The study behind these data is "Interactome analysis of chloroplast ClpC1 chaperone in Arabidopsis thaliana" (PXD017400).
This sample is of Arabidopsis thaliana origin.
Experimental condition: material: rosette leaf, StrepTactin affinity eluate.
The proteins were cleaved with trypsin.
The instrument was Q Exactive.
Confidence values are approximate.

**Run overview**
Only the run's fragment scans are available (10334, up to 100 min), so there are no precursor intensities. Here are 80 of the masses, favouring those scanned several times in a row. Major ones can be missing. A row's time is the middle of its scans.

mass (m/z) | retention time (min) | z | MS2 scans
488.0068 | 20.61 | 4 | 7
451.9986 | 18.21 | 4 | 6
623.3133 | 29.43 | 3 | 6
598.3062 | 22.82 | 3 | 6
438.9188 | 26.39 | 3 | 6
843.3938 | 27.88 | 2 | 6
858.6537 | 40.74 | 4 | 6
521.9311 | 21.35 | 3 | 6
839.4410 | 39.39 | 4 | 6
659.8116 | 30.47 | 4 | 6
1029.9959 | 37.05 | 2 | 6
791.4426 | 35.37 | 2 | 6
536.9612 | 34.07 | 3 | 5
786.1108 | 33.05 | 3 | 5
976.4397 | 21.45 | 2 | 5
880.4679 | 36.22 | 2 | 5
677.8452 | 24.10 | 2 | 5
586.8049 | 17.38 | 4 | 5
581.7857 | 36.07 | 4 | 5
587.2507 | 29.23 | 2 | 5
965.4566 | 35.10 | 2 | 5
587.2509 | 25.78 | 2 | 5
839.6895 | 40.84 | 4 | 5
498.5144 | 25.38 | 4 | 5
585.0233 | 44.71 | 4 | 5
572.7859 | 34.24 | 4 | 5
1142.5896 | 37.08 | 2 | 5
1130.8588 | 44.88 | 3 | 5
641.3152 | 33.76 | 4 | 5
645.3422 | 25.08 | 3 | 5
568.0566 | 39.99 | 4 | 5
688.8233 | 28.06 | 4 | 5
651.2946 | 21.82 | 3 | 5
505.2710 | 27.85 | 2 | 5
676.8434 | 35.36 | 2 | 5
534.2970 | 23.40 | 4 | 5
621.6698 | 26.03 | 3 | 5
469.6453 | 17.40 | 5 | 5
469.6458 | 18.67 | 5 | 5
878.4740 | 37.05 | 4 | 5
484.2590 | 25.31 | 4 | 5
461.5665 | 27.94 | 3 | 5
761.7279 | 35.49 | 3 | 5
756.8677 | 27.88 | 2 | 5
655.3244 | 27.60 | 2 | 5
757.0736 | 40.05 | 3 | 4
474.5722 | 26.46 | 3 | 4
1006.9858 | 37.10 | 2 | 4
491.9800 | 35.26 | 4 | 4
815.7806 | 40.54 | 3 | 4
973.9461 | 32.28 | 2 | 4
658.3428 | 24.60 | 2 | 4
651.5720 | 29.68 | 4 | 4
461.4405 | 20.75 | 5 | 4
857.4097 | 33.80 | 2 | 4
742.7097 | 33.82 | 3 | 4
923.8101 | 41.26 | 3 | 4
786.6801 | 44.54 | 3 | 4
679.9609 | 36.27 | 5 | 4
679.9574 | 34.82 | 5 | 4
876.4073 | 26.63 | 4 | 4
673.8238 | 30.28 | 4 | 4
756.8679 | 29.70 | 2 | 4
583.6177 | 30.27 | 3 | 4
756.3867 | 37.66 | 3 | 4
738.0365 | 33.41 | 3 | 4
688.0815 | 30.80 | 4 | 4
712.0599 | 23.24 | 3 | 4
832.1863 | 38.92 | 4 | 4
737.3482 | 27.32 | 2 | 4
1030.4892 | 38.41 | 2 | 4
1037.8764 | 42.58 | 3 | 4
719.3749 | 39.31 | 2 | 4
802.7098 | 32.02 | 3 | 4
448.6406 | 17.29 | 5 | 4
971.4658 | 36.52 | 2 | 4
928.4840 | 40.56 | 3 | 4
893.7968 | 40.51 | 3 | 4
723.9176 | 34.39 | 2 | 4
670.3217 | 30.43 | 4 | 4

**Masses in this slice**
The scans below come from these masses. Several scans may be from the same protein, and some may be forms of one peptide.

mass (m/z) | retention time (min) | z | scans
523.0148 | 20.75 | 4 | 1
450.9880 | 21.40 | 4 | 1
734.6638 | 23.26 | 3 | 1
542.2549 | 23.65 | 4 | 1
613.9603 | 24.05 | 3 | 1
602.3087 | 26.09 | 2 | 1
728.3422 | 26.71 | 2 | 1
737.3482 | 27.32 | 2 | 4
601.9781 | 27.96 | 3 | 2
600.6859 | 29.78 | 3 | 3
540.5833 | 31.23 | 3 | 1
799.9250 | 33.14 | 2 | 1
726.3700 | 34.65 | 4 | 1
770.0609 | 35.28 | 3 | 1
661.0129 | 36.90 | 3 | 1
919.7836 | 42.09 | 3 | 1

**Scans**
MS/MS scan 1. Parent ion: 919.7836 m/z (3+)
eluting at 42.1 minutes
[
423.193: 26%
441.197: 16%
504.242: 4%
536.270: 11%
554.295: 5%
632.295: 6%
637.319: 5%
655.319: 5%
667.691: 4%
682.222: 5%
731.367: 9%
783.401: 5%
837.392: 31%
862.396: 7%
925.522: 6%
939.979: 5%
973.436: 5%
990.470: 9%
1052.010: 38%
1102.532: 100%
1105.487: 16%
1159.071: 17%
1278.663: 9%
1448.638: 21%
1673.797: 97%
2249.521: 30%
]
Annotation:
504.242,y4
632.295,y5
731.367,y6
862.396,y7
990.470,y8
1105.487,y9
1448.638,y12
1673.797,y14
837.392,y14 2+
1052.010,y19 2+
1102.532,y20 2+
1159.071,y21 2+
441.197,b4
655.319,b6
783.401,b8
973.436,y8-NH3
423.193,b4-H2O
536.270,b5-H2O
637.319,b6-H2O
Proposed peptides: {"(pyro)-QDITITGASTLPKDEVDQMVQEAER": "99%"}
Source protein: Heat shock 70 kDa protein 6, chloroplastic (HSP70-6, Q9STW6)

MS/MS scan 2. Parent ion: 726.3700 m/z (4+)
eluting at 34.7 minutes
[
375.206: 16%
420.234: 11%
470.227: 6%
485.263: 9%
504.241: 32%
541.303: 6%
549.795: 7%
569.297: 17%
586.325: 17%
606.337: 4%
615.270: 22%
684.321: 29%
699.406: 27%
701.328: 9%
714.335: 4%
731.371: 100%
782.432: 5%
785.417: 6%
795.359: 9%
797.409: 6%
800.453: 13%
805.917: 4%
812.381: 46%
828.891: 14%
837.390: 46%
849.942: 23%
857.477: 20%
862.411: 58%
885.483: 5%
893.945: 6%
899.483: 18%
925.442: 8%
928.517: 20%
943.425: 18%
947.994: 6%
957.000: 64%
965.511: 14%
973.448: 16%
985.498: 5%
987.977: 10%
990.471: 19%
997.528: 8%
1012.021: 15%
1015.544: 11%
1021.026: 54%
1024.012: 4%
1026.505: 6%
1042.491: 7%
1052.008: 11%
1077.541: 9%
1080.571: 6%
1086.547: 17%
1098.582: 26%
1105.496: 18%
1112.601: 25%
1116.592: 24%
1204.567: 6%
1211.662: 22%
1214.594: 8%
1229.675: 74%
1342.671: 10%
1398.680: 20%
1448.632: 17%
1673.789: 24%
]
Against scan 1, the neutral mass is about 145.12 Da heavier. Recurring here: scan 1's y6, y7, y8, y9, y12, y14, y14 2+ and y19 2+. Shifted by that mass: that scan's b4 to 586.325 (b5 here), b6 to 800.453 (b7 here), b8 to 928.517 (b9 here).
Annotation:
504.241,y4
731.371,y6
862.411,y7
990.471,y8
1105.496,y9
1204.567,y10
1448.632,y12
1673.789,y14
837.390,y14 2+
893.945,y15 2+
987.977,y17 2+
1052.008,y19 2+
586.325,b5
699.406,b6
800.453,b7
857.477,b8
928.517,b9
1015.544,b10
1116.592,b11
1229.675,b12
849.942,b16 2+
899.483,b17 2+
957.000,b18 2+
1021.026,b19 2+
1086.547,b20 2+
615.270,y5-NH3
714.335,y6-NH3
973.448,y8-NH3
828.891,y14-NH3 2+
569.297,b5-NH3
782.432,b7-H2O
420.234,b8-H2O 2+
997.528,b10-H2O
1098.582,b11-H2O
549.795,b11-H2O 2+
1211.662,b12-H2O
606.337,b12-H2O 2+
947.994,b18-H2O 2+
1012.021,b19-H2O 2+
1077.541,b20-H2O 2+
470.227,internal PKDE
684.321,internal PKDEVD
Proposed peptides: {"KQDITITGASTLPKDEVDQMVQEAER": "99%"}
Source protein: Heat shock 70 kDa protein 6, chloroplastic (HSP70-6, Q9STW6)

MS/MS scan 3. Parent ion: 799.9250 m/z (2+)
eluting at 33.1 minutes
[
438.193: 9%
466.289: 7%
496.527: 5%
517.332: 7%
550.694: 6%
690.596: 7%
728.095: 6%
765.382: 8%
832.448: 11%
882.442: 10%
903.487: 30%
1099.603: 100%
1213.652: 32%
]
Annotation:
517.332,y5
832.448,y8
903.487,y9
1099.603,y11
1213.652,y12
882.442,b9
Proposed peptides: {"LNSANPVADAESIVAK": "90%"}
Source protein: 26S proteasome non-ATPase regulatory subunit 3 homolog B (RPN3B, Q9LQR8)

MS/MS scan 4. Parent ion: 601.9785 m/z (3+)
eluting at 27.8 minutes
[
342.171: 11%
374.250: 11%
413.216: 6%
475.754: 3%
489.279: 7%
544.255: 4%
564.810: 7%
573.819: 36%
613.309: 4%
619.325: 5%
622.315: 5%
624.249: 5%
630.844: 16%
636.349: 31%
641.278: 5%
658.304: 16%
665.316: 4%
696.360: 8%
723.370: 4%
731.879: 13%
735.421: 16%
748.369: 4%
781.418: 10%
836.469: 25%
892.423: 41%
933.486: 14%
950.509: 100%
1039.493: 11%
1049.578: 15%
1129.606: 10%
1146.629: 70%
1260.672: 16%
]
Annotation:
374.250,y3
489.279,y4
636.349,y5
735.421,y6
836.469,y7
950.509,y8
475.754,y8 2+
1049.578,y9
1146.629,y10
573.819,y10 2+
1260.672,y11
630.844,y11 2+
696.360,y12 2+
731.879,y13 2+
781.418,y14 2+
413.216,b4
544.255,b5
658.304,b6
619.325,y5-NH3
933.486,y8-NH3
1129.606,y10-NH3
564.810,y10-H2O 2+
723.370,y13-NH3 2+
641.278,b6-NH3
Proposed peptides: {"NQVAMNPVNTVFDAKR": "99%"}
Source protein: Heat shock 70 kDa protein 1 (HSP70-1, P22953) (or a close relative)

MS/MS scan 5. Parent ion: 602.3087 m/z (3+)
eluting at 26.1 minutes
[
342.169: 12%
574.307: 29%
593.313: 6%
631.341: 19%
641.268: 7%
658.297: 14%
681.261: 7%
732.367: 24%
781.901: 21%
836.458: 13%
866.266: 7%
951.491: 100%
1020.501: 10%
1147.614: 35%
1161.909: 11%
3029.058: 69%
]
Compared with scan 4, the neutral mass is about 0.99 Da heavier. The peaks in common include scan 4's b6 and y7. Shifted by that mass, divided by the ion's charge: scan 4's y8 to 951.491, y10 to 1147.614, y10 2+ to 574.307, y13 2+ to 732.367, y14 2+ to 781.901.
Annotation:
836.458,y7
951.491,y8
1147.614,y10
574.307,y10 2+
732.367,y13 2+
781.901,y14 2+
658.297,b6
641.268,b6-NH3
Proposed peptides: {"NQVAMNPVN(deam)TVFDAKR": "90%"}
Source protein: Heat shock 70 kDa protein 1 (HSP70-1, P22953) (or a close relative)

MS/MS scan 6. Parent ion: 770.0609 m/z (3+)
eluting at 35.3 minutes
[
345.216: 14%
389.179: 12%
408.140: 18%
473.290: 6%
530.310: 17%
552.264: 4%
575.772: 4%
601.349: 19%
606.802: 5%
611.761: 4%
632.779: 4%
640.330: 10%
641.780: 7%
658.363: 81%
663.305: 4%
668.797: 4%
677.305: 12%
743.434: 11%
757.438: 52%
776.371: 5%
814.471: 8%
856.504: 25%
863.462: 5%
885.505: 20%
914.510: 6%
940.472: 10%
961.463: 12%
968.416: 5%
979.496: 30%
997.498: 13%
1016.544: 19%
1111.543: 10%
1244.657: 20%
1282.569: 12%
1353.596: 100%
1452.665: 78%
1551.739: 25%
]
Annotation:
473.290,y5
530.310,y6
601.349,y7
658.363,y8
757.438,y9
856.504,y10
552.264,b5
1282.569,b11
641.780,b11 2+
1353.596,b12
677.305,b12 2+
1452.665,b13
1551.739,b14
776.371,b14 2+
632.779,b11-H2O 2+
Proposed peptides: {"SSYTIVDHTYDAVVVGAGGAGLR": "90%"}
Source protein: Succinate dehydrogenase [ubiquinone] flavoprotein subunit 1, mitochondrial (SDH1-1, O82663) (or a close relative)

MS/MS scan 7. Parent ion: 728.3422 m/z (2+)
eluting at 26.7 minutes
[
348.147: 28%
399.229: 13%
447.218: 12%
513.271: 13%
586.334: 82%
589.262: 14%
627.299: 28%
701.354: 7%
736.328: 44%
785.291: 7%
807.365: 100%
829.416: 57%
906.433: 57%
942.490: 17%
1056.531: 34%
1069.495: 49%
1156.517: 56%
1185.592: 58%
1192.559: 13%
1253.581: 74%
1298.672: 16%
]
Annotation:
589.262,y5
736.328,y6
807.365,y7
906.433,y8
1069.495,y9
1156.517,y10
1253.581,y11
627.299,y11 2+
Proposed peptides: {"TTPSYVAFTD(-h2o)SER": "40%", "TTPSYVAFTDSE(-h2o)R": "20%", "TTPSYVAFT(-h2o)DSER": "15%", "TTPSYVAFTDS(-h2o)ER": "10%"}
Positional isomers that this scan does not fully resolve.
Source protein: Heat shock 70 kDa protein 1 (HSP70-1, P22953) (or a close relative)

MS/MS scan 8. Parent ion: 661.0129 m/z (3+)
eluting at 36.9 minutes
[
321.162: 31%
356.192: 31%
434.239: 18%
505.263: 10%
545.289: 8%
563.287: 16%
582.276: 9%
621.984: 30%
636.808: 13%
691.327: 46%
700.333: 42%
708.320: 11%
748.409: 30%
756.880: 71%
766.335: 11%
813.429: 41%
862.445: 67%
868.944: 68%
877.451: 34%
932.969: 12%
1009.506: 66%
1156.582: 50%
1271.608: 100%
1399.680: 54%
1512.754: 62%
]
Annotation:
321.162,y2
434.239,y3
563.287,y4
748.409,y6
862.445,y7
1009.506,y8
505.263,y8 2+
1156.582,y9
1271.608,y10
1399.680,y11
700.333,y11 2+
1512.754,y12
756.880,y12 2+
813.429,y13 2+
877.451,y14 2+
356.192,b3
691.327,y11-H2O 2+
868.944,y14-NH3 2+
932.969,y15-NH3 2+
Proposed peptides: {"VQQLLQDFFNGKELC(pam)K": "75%"}
Source protein: Heat shock 70 kDa protein 1 (HSP70-1, P22953) (or a close relative), if the peptide is right

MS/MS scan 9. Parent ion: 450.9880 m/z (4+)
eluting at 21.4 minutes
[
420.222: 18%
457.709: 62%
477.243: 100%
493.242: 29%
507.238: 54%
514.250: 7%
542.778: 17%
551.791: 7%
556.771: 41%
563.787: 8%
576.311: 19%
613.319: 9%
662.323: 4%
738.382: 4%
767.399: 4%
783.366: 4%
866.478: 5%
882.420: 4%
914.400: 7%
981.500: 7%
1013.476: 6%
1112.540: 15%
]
Annotation:
420.222,y4
477.243,y5
576.311,y6
662.323,b6
914.400,b8
457.709,b8 2+
1013.476,b9
507.238,b9 2+
1112.540,b10
556.771,b10 2+
613.319,b11 2+
Proposed peptides: {"MDKSTVHDVVLVGGSTR": "90%"}
Source protein: Heat shock 70 kDa protein 1 (HSP70-1, P22953)

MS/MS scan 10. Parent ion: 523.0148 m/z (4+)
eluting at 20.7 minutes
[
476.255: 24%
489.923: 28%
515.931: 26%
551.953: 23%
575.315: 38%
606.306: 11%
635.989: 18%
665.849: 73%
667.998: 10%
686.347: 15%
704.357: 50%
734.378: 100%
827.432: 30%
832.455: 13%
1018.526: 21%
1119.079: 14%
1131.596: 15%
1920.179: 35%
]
Annotation:
476.255,y4
575.315,y5
704.357,y6
832.455,y7
1018.526,y9
1131.596,y10
665.849,y13 2+
734.378,y14 2+
489.923,y14 3+
827.432,y16 2+
551.953,y16 3+
606.306,y17 3+
686.347,y6-H2O
Proposed peptides: {"ANSYSVHGAALGEKEVEATR": "99%"}
Source protein: Transketolase-1, chloroplastic (TKL-1, Q8RWV0) (or a close relative)

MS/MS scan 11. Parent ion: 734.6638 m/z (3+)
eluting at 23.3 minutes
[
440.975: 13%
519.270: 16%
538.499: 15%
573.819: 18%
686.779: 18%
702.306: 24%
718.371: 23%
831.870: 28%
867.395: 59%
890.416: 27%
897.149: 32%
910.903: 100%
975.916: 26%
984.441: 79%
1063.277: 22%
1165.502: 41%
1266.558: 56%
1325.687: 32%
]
Annotation:
718.371,y7
890.416,y9
1165.502,y11
1266.558,y12
702.306,y13 2+
831.870,y16 2+
867.395,y17 2+
910.903,y18 2+
984.441,y19 2+
975.916,y19-NH3 2+
Proposed peptides: {"AYFSATSAHTC(pam)TGDGNAMVAR": "40%"}
Source protein: Succinate dehydrogenase [ubiquinone] flavoprotein subunit 1, mitochondrial (SDH1-1, O82663) (or a close relative), if the peptide is right

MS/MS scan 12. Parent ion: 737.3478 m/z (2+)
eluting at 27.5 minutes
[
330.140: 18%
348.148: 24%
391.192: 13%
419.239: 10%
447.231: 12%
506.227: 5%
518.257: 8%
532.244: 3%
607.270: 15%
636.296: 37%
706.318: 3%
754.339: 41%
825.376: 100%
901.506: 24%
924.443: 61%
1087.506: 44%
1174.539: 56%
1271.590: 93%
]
Annotation:
391.192,y3
607.270,y5
754.339,y6
825.376,y7
924.443,y8
1087.506,y9
1174.539,y10
1271.590,y11
636.296,y11 2+
532.244,b5-H2O
Proposed peptides: {"TTPSYVAFTDSER": "99%"}
Source protein: Heat shock 70 kDa protein 1 (HSP70-1, P22953) (or a close relative)

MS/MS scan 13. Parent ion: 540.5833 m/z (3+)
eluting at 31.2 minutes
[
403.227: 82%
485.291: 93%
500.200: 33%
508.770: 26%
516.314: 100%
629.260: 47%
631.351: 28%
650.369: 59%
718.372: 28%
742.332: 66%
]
Annotation:
403.227,y3
516.314,y4
631.351,y5
718.372,y6
500.200,b4
629.260,b5
742.332,b6
Proposed peptides: {"AKFEELC(cam)SDLLDR, carrying an aluminium ion in place of three protons (+23.958 Da) at an undetermined site": "90%"}
Source protein: Heat shock 70 kDa protein 6, chloroplastic (HSP70-6, Q9STW6)

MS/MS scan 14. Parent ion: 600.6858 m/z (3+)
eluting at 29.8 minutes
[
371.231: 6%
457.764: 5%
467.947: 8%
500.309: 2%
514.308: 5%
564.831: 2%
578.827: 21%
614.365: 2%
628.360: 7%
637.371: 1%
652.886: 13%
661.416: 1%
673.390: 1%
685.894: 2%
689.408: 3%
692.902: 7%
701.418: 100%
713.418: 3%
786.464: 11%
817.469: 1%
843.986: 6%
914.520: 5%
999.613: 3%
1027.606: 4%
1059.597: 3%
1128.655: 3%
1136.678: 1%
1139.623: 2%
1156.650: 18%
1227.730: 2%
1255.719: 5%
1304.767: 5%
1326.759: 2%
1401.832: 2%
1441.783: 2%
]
Annotation:
713.418,y6
1136.678,y10
1304.767,y12
652.886,y12 2+
1401.832,y13
701.418,y13 2+
786.464,y15 2+
843.986,y16 2+
692.902,y13-NH3 2+
914.520,b9-NH3
457.764,b9-NH3 2+
Proposed peptides: {"LDGIPPAPR(me)GVPQIEVK": "35%"}
Source protein: Heat shock 70 kDa protein 6, chloroplastic (HSP70-6, Q9STW6) (or a close relative), if the peptide is right

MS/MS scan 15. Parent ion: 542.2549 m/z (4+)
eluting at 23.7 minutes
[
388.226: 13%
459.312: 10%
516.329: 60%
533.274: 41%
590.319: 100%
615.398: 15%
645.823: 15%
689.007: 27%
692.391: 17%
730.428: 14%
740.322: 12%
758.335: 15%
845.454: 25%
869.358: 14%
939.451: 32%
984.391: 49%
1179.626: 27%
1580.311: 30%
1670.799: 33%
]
Annotation:
459.312,y4
516.329,y5
615.398,y6
730.428,y7
845.454,y8
533.274,y10 2+
984.391,b8-H2O
Proposed peptides: {"EDEERLDDVGYDDVGGVRK": "90%"}
Source protein: Cell division control protein 48 homolog A (CDC48A, P54609)

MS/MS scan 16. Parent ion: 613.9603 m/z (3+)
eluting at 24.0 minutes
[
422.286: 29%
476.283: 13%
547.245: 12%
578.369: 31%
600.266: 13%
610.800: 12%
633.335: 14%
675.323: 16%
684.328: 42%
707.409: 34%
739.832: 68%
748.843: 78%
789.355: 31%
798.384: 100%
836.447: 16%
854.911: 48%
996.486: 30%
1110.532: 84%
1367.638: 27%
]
Annotation:
422.286,y3
578.369,y5
707.409,y6
836.447,y7
996.486,y8
1110.532,y9
1367.638,y11
684.328,y11 2+
748.843,y12 2+
798.384,y13 2+
854.911,y14 2+
547.245,y9-NH3 2+
610.800,y10-H2O 2+
675.323,y11-H2O 2+
739.832,y12-H2O 2+
789.355,y13-H2O 2+
Proposed peptides: {"MLVEEQNC(cam)EEGVFKK": "99%"}
Source protein: Pentatricopeptide repeat-containing protein At4g16390, chloroplastic (P67, Q8GWE0)

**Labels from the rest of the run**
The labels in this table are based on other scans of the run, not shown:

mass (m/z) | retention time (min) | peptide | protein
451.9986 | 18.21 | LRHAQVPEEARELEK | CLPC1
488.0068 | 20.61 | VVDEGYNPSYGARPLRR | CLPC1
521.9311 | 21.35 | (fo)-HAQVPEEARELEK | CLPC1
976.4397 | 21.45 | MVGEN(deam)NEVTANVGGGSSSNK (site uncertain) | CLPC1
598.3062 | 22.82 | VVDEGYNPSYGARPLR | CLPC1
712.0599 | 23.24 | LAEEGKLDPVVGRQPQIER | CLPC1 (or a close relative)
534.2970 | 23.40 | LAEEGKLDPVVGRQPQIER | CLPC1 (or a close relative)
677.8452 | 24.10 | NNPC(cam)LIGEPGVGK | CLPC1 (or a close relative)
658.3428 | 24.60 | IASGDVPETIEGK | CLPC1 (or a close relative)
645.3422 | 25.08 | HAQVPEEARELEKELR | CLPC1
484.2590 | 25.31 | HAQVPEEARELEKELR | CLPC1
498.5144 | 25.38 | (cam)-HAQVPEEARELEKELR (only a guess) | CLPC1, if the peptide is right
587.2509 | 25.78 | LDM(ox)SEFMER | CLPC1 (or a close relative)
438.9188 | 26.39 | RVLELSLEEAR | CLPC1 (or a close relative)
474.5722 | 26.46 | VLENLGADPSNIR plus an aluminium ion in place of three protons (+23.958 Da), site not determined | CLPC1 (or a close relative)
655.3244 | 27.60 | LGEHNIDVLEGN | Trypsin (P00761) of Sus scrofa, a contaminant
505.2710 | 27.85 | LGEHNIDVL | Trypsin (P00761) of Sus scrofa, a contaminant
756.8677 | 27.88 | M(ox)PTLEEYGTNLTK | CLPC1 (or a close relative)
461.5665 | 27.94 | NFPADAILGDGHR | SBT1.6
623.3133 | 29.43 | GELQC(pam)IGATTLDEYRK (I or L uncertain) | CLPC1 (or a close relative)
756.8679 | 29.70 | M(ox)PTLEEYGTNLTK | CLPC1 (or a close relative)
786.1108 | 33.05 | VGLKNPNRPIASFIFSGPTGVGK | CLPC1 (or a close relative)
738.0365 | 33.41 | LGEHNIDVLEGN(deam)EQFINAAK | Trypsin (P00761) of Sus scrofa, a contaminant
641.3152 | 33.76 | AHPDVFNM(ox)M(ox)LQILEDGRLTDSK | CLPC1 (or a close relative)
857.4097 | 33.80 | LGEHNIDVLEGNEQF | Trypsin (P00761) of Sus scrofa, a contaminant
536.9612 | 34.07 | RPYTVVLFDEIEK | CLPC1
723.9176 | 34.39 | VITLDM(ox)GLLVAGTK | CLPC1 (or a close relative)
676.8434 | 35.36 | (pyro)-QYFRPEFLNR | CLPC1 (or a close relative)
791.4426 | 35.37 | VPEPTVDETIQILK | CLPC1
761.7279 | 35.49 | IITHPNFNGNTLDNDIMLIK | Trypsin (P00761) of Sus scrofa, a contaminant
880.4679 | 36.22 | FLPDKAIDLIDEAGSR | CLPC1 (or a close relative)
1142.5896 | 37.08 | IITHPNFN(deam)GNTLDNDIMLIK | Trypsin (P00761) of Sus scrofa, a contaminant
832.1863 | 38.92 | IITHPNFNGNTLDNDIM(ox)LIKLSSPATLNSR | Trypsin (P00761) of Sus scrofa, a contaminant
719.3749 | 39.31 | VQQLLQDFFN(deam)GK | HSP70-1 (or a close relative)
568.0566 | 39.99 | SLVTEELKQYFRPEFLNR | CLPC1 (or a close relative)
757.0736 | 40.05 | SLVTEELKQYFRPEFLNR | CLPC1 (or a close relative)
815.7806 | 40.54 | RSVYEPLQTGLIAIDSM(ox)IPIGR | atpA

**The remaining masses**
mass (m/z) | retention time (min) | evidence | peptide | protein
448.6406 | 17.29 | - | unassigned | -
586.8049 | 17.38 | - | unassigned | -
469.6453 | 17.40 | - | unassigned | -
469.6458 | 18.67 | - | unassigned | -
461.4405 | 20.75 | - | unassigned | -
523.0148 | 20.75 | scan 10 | ANSYSVHGAALGEKEVEATR | TKL-1 (or a close relative)
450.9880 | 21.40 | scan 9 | MDKSTVHDVVLVGGSTR | HSP70-1
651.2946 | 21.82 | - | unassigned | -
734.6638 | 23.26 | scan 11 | AYFSATSAHTC(pam)TGDGNAMVAR (only a guess) | SDH1-1 (or a close relative), if the peptide is right
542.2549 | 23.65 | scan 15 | EDEERLDDVGYDDVGGVRK | CDC48A
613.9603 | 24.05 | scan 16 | MLVEEQNC(cam)EEGVFKK | P67
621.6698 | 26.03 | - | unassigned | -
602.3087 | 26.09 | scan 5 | NQVAMNPVN(deam)TVFDAKR | HSP70-1 (or a close relative)
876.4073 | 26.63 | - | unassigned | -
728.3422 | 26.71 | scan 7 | TTPSYVAFTD(-h2o)SER (site uncertain) | HSP70-1 (or a close relative)
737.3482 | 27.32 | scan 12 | TTPSYVAFTDSER | HSP70-1 (or a close relative)
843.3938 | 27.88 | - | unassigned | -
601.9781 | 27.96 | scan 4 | NQVAMNPVNTVFDAKR | HSP70-1 (or a close relative)
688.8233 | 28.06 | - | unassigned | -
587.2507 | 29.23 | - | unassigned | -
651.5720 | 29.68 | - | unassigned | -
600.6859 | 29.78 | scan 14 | LDGIPPAPR(me)GVPQIEVK (only a guess) | HSP70-6 (or a close relative), if the peptide is right
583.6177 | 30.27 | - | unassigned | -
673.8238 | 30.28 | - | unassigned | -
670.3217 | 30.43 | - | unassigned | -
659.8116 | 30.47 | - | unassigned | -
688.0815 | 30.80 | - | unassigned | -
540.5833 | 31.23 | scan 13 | AKFEELC(cam)SDLLDR + an aluminium ion in place of three protons (+23.958 Da) (site open) | HSP70-6
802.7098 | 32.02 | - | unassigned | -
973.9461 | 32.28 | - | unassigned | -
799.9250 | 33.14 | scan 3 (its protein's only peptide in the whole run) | LNSANPVADAESIVAK | RPN3B (rests on one peptide)
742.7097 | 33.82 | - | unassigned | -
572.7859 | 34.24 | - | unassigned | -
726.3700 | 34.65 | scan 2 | KQDITITGASTLPKDEVDQMVQEAER | HSP70-6
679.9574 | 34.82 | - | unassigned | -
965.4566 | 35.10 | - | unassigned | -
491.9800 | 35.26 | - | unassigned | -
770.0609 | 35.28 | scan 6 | SSYTIVDHTYDAVVVGAGGAGLR | SDH1-1 (or a close relative)
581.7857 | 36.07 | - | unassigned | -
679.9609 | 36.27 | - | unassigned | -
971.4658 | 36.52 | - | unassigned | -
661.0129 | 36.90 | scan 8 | VQQLLQDFFNGKELC(pam)K (uncertain) | HSP70-1 (or a close relative), if the peptide is right
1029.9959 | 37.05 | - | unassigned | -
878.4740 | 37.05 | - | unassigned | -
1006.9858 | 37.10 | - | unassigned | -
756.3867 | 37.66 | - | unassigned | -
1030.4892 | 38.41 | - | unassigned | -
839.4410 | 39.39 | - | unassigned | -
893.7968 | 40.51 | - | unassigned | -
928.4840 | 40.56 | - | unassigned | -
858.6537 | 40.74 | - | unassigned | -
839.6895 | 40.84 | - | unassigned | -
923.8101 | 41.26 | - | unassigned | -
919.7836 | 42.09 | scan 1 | (pyro)-QDITITGASTLPKDEVDQMVQEAER | HSP70-6
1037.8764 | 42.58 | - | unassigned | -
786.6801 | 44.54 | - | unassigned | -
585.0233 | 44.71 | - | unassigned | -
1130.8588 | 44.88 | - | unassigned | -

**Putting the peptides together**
- Scans 1, 2 and 13: 3 peptides of Heat shock 70 kDa protein 6, chloroplastic (HSP70-6, Q9STW6). These scans cover residues 374-386 and 567-592 of its 718 residues. Scan 14 may belong here too.
- Scans 4, 5, 7, 9 and 12: 3 peptides of Heat shock 70 kDa protein 1 (HSP70-1, P22953). These scans cover residues 40-52, 60-75 and 332-348 of its 651 residues. 2 of the peptides could also come from a close relative. Scan 8 may belong here too.